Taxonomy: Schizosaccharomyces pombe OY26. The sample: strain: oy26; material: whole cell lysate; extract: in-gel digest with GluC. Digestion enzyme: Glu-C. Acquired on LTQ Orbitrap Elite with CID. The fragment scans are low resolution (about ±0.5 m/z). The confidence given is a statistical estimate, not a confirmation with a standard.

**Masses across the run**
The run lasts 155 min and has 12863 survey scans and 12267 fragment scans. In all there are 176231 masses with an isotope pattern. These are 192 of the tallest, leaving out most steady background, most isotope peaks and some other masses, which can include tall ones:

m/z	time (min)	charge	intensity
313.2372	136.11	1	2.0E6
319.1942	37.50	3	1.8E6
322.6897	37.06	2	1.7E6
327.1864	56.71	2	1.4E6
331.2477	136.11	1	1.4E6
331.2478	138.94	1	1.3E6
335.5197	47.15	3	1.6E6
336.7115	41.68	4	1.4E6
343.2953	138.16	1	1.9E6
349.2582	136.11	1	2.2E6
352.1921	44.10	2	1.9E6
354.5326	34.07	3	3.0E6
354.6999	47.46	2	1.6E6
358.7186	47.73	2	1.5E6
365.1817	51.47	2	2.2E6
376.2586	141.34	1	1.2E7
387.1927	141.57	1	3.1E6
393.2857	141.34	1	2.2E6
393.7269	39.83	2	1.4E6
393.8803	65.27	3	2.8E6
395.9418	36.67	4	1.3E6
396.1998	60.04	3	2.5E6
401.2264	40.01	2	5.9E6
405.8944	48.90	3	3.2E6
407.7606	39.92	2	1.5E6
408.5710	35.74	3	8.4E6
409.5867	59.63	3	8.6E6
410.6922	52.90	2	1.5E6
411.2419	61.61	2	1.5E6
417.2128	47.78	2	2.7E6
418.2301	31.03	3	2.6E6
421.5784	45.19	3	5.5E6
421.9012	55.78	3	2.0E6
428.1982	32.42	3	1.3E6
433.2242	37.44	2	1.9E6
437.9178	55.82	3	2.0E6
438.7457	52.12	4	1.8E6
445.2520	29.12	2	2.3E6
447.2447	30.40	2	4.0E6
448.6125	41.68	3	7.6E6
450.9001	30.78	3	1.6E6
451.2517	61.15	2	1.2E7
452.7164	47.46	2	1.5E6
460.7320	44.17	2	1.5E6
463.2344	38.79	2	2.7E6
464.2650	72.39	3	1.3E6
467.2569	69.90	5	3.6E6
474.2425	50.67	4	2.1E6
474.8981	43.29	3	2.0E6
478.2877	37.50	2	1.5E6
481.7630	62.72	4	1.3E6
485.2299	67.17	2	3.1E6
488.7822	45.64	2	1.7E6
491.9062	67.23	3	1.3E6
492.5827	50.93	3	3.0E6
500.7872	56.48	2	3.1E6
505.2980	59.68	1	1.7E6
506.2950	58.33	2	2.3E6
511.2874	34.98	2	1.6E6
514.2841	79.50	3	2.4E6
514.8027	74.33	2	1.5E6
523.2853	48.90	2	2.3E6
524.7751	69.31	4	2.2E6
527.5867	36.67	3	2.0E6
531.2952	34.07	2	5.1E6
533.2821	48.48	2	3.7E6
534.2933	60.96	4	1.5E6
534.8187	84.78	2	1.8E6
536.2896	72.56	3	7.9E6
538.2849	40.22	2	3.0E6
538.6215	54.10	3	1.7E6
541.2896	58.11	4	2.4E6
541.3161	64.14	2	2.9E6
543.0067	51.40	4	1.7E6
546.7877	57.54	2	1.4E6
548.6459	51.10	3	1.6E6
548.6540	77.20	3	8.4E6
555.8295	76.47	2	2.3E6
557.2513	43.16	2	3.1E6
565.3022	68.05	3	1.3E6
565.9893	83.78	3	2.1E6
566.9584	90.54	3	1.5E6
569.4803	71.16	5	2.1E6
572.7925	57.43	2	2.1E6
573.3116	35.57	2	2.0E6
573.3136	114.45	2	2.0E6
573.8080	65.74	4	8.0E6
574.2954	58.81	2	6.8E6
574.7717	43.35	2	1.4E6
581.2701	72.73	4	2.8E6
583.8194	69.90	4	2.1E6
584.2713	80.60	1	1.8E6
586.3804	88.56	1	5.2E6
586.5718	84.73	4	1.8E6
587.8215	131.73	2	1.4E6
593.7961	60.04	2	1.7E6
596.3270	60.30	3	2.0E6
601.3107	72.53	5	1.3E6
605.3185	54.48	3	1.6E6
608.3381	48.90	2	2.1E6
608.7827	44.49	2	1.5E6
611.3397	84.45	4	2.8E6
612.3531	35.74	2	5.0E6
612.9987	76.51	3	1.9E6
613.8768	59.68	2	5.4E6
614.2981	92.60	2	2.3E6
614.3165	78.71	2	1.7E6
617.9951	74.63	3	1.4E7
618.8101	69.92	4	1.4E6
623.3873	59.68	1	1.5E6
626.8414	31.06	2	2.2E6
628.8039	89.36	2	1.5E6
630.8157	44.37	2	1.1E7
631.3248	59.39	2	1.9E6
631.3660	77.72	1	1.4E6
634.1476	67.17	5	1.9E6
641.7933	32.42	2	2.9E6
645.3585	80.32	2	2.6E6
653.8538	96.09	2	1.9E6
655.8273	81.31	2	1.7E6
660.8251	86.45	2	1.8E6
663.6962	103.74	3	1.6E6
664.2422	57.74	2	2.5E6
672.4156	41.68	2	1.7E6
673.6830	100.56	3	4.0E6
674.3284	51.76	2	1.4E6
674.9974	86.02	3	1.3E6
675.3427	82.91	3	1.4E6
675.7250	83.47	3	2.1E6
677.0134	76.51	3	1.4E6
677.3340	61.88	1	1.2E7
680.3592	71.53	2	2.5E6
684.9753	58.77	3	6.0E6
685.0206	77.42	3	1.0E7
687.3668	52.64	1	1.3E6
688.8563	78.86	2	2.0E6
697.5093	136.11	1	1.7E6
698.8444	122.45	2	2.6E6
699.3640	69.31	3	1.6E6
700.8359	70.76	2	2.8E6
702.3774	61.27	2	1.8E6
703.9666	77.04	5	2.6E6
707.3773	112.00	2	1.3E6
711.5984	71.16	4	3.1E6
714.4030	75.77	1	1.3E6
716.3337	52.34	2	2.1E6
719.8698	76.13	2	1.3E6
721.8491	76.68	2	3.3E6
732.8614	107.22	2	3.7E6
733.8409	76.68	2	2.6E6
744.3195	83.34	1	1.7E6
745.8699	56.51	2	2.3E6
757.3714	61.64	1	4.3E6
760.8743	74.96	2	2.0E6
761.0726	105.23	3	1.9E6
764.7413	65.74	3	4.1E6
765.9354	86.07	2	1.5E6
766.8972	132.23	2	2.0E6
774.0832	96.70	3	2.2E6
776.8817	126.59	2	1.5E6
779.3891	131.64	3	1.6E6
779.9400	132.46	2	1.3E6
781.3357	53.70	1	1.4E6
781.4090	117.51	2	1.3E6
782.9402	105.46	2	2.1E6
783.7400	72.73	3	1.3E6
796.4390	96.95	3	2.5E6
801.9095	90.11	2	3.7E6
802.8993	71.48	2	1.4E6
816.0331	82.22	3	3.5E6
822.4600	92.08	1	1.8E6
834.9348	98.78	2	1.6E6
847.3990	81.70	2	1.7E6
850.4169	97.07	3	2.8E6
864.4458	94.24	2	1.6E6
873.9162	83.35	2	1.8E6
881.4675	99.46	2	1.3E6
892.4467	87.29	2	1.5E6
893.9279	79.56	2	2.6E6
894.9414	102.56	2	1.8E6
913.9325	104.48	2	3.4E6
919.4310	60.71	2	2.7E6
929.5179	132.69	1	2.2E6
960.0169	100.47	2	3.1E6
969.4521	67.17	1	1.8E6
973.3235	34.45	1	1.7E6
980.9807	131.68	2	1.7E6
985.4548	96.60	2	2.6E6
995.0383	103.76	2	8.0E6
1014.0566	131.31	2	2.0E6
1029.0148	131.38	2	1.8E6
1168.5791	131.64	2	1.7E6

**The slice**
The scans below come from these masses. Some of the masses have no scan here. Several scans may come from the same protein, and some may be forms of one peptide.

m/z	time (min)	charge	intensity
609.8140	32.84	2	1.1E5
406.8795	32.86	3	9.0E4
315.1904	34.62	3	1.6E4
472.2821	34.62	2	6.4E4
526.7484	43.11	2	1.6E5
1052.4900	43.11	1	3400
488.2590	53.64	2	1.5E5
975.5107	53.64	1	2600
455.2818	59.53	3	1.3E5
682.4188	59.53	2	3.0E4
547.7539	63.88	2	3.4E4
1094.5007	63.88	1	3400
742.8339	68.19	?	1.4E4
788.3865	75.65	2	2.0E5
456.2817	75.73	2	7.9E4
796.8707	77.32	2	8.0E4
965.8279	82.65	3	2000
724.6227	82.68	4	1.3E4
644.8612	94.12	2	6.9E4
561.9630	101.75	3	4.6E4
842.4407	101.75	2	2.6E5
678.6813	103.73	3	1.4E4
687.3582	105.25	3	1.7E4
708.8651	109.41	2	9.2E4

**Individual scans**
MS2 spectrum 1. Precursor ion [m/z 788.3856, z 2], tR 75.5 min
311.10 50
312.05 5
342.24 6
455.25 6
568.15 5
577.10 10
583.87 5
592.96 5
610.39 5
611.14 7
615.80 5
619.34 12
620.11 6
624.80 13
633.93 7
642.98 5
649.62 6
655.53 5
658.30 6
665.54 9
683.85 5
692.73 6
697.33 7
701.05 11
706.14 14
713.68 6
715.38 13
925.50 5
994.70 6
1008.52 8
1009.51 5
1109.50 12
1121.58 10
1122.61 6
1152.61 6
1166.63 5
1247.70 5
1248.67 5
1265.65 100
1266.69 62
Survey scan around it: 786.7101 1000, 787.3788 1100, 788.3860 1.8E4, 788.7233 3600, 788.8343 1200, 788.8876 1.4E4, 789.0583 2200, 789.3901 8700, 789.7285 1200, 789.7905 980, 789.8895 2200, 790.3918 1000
Ranking:
1) LNNIISHTTDGVYE	99%
Source protein: Probable ATP-citrate synthase subunit 1 (SPBC1703.07, Q9P7W3)
Peaks accounted for: 311.10 = y2, 342.24 = b3, 455.25 = b4, 583.87 = b11++, 624.80 = b12-NH3++ or b12-H2O++, 655.53 = b6, 994.70 = b9, 1008.52 = y9, 1009.51 = y9 13C, 1109.50 = b10, 1121.58 = y10, 1122.61 = y10 13C, 1166.63 = b11, 1247.70 = b12-H2O, 1265.65 = b12, 1266.69 = b12 13C

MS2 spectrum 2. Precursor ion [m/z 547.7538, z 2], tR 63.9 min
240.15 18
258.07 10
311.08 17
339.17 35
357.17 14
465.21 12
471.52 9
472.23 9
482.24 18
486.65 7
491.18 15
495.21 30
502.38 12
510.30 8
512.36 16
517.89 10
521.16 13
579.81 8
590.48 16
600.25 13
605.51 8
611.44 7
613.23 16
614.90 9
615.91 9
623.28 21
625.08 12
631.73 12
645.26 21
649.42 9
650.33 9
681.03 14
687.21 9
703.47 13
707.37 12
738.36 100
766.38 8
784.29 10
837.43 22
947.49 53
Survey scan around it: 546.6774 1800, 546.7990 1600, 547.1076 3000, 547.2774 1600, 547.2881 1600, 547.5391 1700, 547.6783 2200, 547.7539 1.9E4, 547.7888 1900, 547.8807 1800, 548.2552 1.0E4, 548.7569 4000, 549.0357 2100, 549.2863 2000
Ranking:
1) [Acetyl]-AGSVDKPSYE	99%
Source protein: Probable ATP-citrate synthase subunit 1 (SPBC1703.07, Q9P7W3)
Peaks accounted for: 240.15 = b3-H2O, 258.07 = b3, 311.08 = y2, 339.17 = b4-H2O, 357.17 = b4, 472.23 = b5, 491.18 = y9++, 495.21 = y4, 600.25 = b6, 623.28 = y5, 738.36 = y6, 766.38 = b8-H2O, 784.29 = b8, 837.43 = y7, 947.49 = b9

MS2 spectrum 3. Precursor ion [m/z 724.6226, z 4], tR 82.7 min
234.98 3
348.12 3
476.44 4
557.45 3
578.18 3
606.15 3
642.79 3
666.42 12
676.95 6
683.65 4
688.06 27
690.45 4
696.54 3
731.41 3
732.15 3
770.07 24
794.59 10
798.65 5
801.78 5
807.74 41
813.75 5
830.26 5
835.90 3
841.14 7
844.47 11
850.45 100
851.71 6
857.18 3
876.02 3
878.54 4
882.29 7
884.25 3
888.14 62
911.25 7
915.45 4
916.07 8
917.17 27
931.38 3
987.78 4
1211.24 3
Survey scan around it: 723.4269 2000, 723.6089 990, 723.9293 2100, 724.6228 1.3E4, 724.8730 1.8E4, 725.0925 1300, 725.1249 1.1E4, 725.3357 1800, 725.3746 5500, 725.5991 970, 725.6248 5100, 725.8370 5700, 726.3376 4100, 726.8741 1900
Ranking:
1) RVQKSVNLNASSTSDIEKFSDLQLSE	90%
Source protein: ATP-dependent RNA helicase has1 (has1, Q09916)
Peaks accounted for: 234.98 = y2, 348.12 = y3, 770.07 = b21+++, 794.59 = b15++, 807.74 = b22+++, 844.47 = b23-H2O+++ or b23-NH3+++, 888.14 = b24+++, 915.45 = b17++, 917.17 = b25+++

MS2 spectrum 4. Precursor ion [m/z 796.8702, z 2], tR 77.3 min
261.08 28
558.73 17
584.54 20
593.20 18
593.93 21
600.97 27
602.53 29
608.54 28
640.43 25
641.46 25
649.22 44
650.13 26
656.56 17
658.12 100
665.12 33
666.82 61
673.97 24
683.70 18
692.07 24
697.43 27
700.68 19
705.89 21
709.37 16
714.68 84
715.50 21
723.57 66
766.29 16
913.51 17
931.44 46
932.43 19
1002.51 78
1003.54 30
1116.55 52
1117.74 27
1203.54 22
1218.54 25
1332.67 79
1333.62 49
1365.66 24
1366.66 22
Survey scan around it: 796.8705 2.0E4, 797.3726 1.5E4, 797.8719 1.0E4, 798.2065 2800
Ranking:
1) VQFGHAGSFANSELE	99%
Source protein: Probable ATP-citrate synthase subunit 1 (SPBC1703.07, Q9P7W3)
Peaks accounted for: 261.08 = y2, 600.97 = y12-H2O++, 602.53 = b12++, 640.43 = b6, 666.82 = b13++, 697.43 = b7, 723.57 = b14++, 913.51 = b9-H2O, 931.44 = b9, 932.43 = b9 13C, 1002.51 = b10, 1003.54 = b10 13C, 1116.55 = b11, 1117.74 = b11 13C, 1203.54 = b12, 1218.54 = y12, 1332.67 = b13, 1333.62 = b13 13C, 1365.66 = y13, 1366.66 = y13 13C

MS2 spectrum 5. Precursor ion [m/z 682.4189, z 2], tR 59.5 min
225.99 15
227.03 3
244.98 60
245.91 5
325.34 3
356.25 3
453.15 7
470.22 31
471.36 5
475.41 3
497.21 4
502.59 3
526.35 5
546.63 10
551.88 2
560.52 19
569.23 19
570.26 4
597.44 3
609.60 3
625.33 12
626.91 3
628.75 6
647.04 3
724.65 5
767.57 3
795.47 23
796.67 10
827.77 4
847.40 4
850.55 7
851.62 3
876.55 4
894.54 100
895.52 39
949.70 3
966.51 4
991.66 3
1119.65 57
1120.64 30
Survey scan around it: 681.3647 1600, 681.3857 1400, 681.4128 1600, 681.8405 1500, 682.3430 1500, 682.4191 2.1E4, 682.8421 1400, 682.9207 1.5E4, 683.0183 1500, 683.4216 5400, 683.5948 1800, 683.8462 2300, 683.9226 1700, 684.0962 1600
Ranking:
1) GLVKKGVIVPQPE	99%
Source protein: Probable ATP-citrate synthase subunit 1 (SPBC1703.07, Q9P7W3)
Peaks accounted for: 244.98 = y2, 453.15 = y4-NH3, 470.22 = y4, 471.36 = y4 13C, 526.35 = b5, 560.52 = b11++, 569.23 = y5, 570.26 = y5 13C, 597.44 = y11++, 767.57 = a8, 795.47 = b8, 876.55 = b9-H2O, 894.54 = b9, 895.52 = b9 13C, 966.51 = y9, 991.66 = b10, 1119.65 = b11, 1120.64 = b11 13C

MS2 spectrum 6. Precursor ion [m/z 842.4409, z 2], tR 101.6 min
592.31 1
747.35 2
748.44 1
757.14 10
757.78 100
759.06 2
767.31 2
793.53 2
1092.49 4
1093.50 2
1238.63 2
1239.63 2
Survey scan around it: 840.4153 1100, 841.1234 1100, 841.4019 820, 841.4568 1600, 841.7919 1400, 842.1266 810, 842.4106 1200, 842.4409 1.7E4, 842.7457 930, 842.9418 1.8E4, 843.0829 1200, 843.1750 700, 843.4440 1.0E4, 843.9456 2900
Ranking:
1) VAPPNIPLDYAWAKE	60%
Source protein: Probable ATP-citrate synthase subunit 1 (SPBC1703.07, Q9P7W3), if the peptide is right
Peaks accounted for: 592.31 = b6, 757.78 = y13++, 767.31 = y6, 1092.49 = y9, 1093.50 = y9 13C

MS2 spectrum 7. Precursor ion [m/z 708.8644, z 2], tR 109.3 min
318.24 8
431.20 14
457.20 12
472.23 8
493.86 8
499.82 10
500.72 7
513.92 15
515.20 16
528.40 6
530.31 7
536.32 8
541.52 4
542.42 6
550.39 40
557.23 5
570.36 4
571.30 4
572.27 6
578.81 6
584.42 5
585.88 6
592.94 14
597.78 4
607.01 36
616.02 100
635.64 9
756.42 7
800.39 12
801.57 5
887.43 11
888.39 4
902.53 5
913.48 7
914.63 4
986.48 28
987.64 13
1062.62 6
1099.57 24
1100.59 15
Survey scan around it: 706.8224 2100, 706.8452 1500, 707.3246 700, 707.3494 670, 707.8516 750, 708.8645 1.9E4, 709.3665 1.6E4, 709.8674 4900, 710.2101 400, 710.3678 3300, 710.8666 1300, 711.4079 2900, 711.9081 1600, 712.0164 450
Ranking:
1) ADPAC[Carbamidomethyl]KLMVLLGE	99%
Source protein: Probable ATP-citrate synthase subunit 1 (SPBC1703.07, Q9P7W3)
Peaks accounted for: 318.24 = y3, 431.20 = y4, 493.86 = b9++, 515.20 = b5, 530.31 = y5, 550.39 = b10++, 607.01 = b11++ or y11-H2O++, 616.02 = y11++, 635.64 = b12++, 887.43 = b8, 888.39 = b8 13C, 902.53 = y8, 986.48 = b9, 987.64 = b9 13C, 1062.62 = y9, 1099.57 = b10, 1100.59 = b10 13C

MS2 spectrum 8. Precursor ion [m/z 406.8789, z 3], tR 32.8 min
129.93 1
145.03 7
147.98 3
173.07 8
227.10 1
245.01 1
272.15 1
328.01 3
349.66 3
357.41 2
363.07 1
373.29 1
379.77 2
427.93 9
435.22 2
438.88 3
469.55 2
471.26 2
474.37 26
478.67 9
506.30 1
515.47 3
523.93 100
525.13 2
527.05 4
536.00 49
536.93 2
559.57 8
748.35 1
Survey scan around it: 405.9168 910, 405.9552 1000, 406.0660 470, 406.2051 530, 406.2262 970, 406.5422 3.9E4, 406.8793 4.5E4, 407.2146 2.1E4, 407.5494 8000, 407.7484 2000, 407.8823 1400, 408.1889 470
Ranking:
1) TAVAKNQAMRE	99%
Source protein: Probable ATP-citrate synthase subunit 1 (SPBC1703.07, Q9P7W3)
Peaks accounted for: 145.03 = a2, 147.98 = y1, 173.07 = b2, 349.66 = y9+++, 438.88 = y7++, 471.26 = b5, 474.37 = y8++, 523.93 = y9++, 536.00 = b10++, 559.57 = y10++, 748.35 = y6

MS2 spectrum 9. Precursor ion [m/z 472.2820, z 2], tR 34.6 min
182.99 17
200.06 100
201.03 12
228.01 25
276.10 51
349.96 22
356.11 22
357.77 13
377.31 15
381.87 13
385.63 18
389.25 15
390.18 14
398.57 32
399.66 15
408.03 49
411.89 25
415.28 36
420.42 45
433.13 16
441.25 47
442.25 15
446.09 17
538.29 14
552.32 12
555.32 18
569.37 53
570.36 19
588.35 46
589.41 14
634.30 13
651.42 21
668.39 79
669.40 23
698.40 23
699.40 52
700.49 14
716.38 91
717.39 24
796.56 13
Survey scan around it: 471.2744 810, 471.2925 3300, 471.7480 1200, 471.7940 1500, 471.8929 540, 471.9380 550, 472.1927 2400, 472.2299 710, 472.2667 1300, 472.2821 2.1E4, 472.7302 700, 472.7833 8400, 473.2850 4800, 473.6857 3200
Ranking:
1) NIQKAIKE	99%
Source protein: ATP-dependent RNA helicase has1 (has1, Q09916)
Peaks accounted for: 200.06 = a2, 228.01 = b2, 276.10 = y2, 356.11 = b3, 389.25 = y3, 415.28 = y7++, 538.29 = b5-NH3, 555.32 = b5, 588.35 = y5, 589.41 = y5 13C, 651.42 = b6-NH3, 668.39 = b6, 669.40 = b6 13C, 698.40 = y6-H2O, 716.38 = y6, 717.39 = y6 13C, 796.56 = b7

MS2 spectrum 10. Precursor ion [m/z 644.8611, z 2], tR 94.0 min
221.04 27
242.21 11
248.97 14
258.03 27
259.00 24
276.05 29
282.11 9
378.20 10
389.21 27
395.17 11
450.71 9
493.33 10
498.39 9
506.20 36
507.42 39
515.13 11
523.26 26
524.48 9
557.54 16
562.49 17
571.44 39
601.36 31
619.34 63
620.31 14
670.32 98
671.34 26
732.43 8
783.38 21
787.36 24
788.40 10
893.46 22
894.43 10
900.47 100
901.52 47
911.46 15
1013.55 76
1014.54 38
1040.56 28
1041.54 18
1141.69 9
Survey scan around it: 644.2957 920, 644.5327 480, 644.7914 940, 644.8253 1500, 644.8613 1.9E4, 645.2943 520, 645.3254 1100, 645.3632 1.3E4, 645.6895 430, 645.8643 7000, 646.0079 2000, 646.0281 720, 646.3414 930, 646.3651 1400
Ranking:
1) TFEKLPALLQE	99%
Source protein: Probable ATP-citrate synthase subunit 1 (SPBC1703.07, Q9P7W3)
Peaks accounted for: 221.04 = a2, 248.97 = b2, 258.03 = y2-H2O, 276.05 = y2, 378.20 = b3, 389.21 = y3, 450.71 = b8++, 506.20 = b4, 507.42 = b9++, 571.44 = b10++, 601.36 = b5-H2O, 619.34 = b5, 620.31 = b5 13C, 670.32 = y6, 671.34 = y6 13C, 783.38 = y7, 787.36 = b7, 788.40 = b7 13C, 893.46 = y8-H2O, 900.47 = b8, 901.52 = b8 13C, 911.46 = y8, 1013.55 = b9, 1014.54 = b9 13C, 1040.56 = y9, 1041.54 = y9 13C, 1141.69 = b10

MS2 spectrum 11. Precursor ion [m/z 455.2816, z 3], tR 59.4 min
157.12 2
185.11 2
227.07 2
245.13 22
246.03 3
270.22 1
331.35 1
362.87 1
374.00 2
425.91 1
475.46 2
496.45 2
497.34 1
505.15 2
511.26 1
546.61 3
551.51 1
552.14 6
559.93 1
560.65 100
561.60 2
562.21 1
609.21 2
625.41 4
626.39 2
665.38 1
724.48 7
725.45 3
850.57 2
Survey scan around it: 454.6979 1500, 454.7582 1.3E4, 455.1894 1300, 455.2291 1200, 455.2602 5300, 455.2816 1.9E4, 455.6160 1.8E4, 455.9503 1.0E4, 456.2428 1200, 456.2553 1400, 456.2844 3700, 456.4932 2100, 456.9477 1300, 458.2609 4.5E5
Ranking:
1) GLVKKGVIVPQPE	90%
Source protein: Probable ATP-citrate synthase subunit 1 (SPBC1703.07, Q9P7W3)
Peaks accounted for: 227.07 = y2-H2O, 245.13 = y2, 560.65 = b11++

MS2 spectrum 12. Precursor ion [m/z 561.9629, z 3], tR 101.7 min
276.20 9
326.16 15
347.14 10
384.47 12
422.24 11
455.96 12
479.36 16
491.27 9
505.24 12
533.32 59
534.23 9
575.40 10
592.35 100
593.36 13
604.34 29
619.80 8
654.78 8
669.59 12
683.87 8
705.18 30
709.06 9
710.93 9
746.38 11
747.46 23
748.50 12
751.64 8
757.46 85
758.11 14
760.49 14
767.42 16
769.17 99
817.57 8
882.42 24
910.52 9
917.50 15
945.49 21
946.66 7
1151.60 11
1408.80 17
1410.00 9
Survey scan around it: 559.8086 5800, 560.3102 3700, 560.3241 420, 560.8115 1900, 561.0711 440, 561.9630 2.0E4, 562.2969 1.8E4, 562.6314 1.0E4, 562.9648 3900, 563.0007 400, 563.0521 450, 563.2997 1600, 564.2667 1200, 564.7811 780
Ranking:
1) VAPPNIPLDYAWAKE	99%
Source protein: Probable ATP-citrate synthase subunit 1 (SPBC1703.07, Q9P7W3)
Peaks accounted for: 276.20 = y2, 347.14 = y3, 384.47 = y6++, 479.36 = b5, 533.32 = y4, 534.23 = y4 13C, 575.40 = b6-NH3, 592.35 = b6, 593.36 = b6 13C, 604.34 = y5, 669.59 = b12++, 705.18 = b13++, 709.06 = y12++, 757.46 = y13++, 767.42 = y6, 769.17 = b14++, 882.42 = y7, 917.50 = b9, 1151.60 = b11, 1408.80 = b13, 1410.00 = b13 13C

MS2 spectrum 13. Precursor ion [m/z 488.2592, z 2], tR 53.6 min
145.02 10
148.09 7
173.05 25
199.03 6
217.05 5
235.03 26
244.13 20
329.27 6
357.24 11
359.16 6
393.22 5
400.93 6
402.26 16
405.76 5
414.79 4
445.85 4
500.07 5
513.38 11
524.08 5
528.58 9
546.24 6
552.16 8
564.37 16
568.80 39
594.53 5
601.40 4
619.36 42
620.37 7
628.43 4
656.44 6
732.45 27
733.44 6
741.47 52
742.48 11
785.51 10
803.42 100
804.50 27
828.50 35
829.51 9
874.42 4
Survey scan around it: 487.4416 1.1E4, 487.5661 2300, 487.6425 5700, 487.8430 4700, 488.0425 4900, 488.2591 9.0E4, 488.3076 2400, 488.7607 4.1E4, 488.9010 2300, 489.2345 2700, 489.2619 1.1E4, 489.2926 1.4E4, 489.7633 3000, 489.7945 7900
Ranking:
1) TAAIRDLSE	99%
Source protein: Small ribosomal subunit protein eS26A (rps2601, Q9UT56) (or a close relative)
Peaks accounted for: 145.02 = a2, 148.09 = y1, 173.05 = b2, 217.05 = y2-H2O, 235.03 = y2, 244.13 = b3, 329.27 = a4, 357.24 = b4, 393.22 = y7-H2O++, 402.26 = y7++, 414.79 = b8++, 513.38 = b5, 601.40 = y5-H2O, 619.36 = y5, 620.37 = y5 13C, 628.43 = b6, 732.45 = y6, 733.44 = y6 13C, 741.47 = b7, 742.48 = b7 13C, 785.51 = y7-H2O, 803.42 = y7, 804.50 = y7 13C, 828.50 = b8, 829.51 = b8 13C, 874.42 = y8

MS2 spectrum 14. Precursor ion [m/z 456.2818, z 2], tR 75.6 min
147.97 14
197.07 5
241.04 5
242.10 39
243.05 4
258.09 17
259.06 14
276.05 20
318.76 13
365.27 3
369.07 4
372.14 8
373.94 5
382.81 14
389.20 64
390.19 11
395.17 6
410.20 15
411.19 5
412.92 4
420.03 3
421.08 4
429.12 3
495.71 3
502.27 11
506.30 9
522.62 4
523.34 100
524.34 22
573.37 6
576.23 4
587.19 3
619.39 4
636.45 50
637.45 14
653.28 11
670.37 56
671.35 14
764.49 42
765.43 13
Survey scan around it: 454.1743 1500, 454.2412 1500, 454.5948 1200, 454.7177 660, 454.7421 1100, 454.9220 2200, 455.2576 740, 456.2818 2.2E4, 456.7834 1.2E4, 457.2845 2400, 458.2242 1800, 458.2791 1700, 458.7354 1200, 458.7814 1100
Relative to scan 10, this peptide measures about 377.16 Da lighter. The peaks in common include scan 10's y2, y3 and y6. Shifted by that mass, divided by the ion's charge: that scan's b5 to 242.10 (b2 here), b7 to 410.20 (b4 here), b8 to 523.34 (b5 here), b9 to 636.45 (b6 here), b9++ to 318.76 (b6++ here).
Ranking:
1) KLPALLQE	99%
Source protein: Probable ATP-citrate synthase subunit 1 (SPBC1703.07, Q9P7W3)
Peaks accounted for: 147.97 = y1, 242.10 = b2, 258.09 = y2-H2O, 276.05 = y2, 318.76 = b6++, 372.14 = y3-NH3, 382.81 = b7++, 389.20 = y3, 390.19 = y3 13C, 410.20 = b4, 411.19 = b4 13C, 502.27 = y4, 506.30 = b5-NH3, 523.34 = b5, 524.34 = b5 13C, 573.37 = y5, 619.39 = b6-NH3, 636.45 = b6, 637.45 = b6 13C, 653.28 = y6-NH3, 670.37 = y6, 671.35 = y6 13C, 764.49 = b7

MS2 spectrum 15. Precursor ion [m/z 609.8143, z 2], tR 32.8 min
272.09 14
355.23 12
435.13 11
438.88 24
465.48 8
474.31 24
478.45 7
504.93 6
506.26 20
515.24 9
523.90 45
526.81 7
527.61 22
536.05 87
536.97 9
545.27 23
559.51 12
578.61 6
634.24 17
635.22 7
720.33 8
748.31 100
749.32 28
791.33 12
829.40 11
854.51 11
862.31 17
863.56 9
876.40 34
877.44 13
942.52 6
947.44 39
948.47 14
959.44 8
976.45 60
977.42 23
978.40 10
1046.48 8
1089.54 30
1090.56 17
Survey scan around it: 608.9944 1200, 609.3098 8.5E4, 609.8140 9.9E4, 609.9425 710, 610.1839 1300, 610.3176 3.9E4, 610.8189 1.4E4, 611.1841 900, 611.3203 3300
The same neutral mass as scan 8, in a different charge state and at about the same time. Shared peaks include scan 8's y6, y7++, y8++, y9++ and y10++.
Ranking:
1) TAVAKNQAMRE	99%
Source protein: Probable ATP-citrate synthase subunit 1 (SPBC1703.07, Q9P7W3)
Peaks accounted for: 272.09 = b3, 435.13 = y3, 438.88 = y7++, 474.31 = y8++, 506.26 = y4, 523.90 = y9++, 559.51 = y10++, 634.24 = y5, 635.22 = y5 13C, 748.31 = y6, 749.32 = y6 13C, 876.40 = y7, 877.44 = y7 13C, 947.44 = y8, 948.47 = y8 13C, 1046.48 = y9

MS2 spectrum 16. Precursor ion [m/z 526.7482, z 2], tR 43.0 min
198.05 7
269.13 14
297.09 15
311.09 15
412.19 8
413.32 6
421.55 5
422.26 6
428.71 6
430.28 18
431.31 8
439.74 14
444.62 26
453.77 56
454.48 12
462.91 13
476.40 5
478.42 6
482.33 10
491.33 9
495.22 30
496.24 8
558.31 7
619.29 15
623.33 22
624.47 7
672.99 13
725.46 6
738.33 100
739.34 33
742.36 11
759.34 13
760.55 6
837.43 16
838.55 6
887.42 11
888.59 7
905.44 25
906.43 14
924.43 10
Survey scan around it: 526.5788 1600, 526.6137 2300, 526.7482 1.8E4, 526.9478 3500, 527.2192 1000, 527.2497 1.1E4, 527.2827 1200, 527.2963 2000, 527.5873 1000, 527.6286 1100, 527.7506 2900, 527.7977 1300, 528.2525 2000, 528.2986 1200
Compared with scan 2, this peptide measures about 42.01 Da lighter. Recurring here: that scan's y2, y4, y5, y6, y7 and y9++. Moved by the same mass: that scan's b5 to 430.28, b6 to 558.31, b8 to 742.36, b9 to 905.44.
Ranking:
1) AGSVDKPSYE	99%
Source protein: Probable ATP-citrate synthase subunit 1 (SPBC1703.07, Q9P7W3)
Peaks accounted for: 198.05 = b3-H2O, 297.09 = b4-H2O, 311.09 = y2, 412.19 = b5-H2O, 430.28 = b5, 462.91 = y8++, 482.33 = y9-H2O++, 491.33 = y9++, 495.22 = y4, 496.24 = y4 13C, 558.31 = b6, 623.33 = y5, 624.47 = y5 13C, 725.46 = b8-NH3, 738.33 = y6, 739.34 = y6 13C, 742.36 = b8, 837.43 = y7, 838.55 = y7 13C, 887.42 = b9-H2O, 888.59 = b9-H2O 13C, 905.44 = b9, 924.43 = y8

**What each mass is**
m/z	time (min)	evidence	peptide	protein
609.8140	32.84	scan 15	TAVAKNQAMRE	SPBC1703.07
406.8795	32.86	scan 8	TAVAKNQAMRE	SPBC1703.07
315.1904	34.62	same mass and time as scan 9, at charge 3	NIQKAIKE	has1
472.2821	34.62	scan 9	NIQKAIKE	has1
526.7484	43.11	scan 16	AGSVDKPSYE	SPBC1703.07
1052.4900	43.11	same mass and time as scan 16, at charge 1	AGSVDKPSYE	SPBC1703.07
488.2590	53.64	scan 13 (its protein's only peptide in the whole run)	TAAIRDLSE	rps2601 (or a close relative) (rests on one peptide)
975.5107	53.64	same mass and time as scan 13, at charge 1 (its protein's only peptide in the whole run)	TAAIRDLSE	rps2601 (or a close relative) (rests on one peptide)
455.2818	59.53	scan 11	GLVKKGVIVPQPE	SPBC1703.07
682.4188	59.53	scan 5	GLVKKGVIVPQPE	SPBC1703.07
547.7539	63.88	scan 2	[Acetyl]-AGSVDKPSYE	SPBC1703.07
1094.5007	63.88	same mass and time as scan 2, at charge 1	[Acetyl]-AGSVDKPSYE	SPBC1703.07
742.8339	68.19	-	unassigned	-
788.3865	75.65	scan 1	LNNIISHTTDGVYE	SPBC1703.07
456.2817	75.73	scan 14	KLPALLQE	SPBC1703.07
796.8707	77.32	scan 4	VQFGHAGSFANSELE	SPBC1703.07
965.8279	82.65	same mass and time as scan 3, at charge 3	RVQKSVNLNASSTSDIEKFSDLQLSE	has1
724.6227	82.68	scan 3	RVQKSVNLNASSTSDIEKFSDLQLSE	has1
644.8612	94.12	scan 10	TFEKLPALLQE	SPBC1703.07
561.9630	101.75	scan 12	VAPPNIPLDYAWAKE	SPBC1703.07
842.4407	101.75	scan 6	VAPPNIPLDYAWAKE (uncertain)	SPBC1703.07, if the peptide is right
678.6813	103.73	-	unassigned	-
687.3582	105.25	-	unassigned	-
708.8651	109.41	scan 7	ADPAC[Carbamidomethyl]KLMVLLGE	SPBC1703.07

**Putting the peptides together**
- Scans 1, 2, 4, 5, 7, 8, 10, 11, 12, 14, 15 and 16: 9 peptides of Probable ATP-citrate synthase subunit 1 (SPBC1703.07, Q9P7W3). These scans cover residues 2-11, 190-203, 226-238, 276-301, 309-319 and 323-350 of its 615 residues. Scan 6 may belong here too.
- Scans 3 and 9: 2 peptides of ATP-dependent RNA helicase has1 (has1, Q09916). These scans cover residues 73-106 of its 578 residues.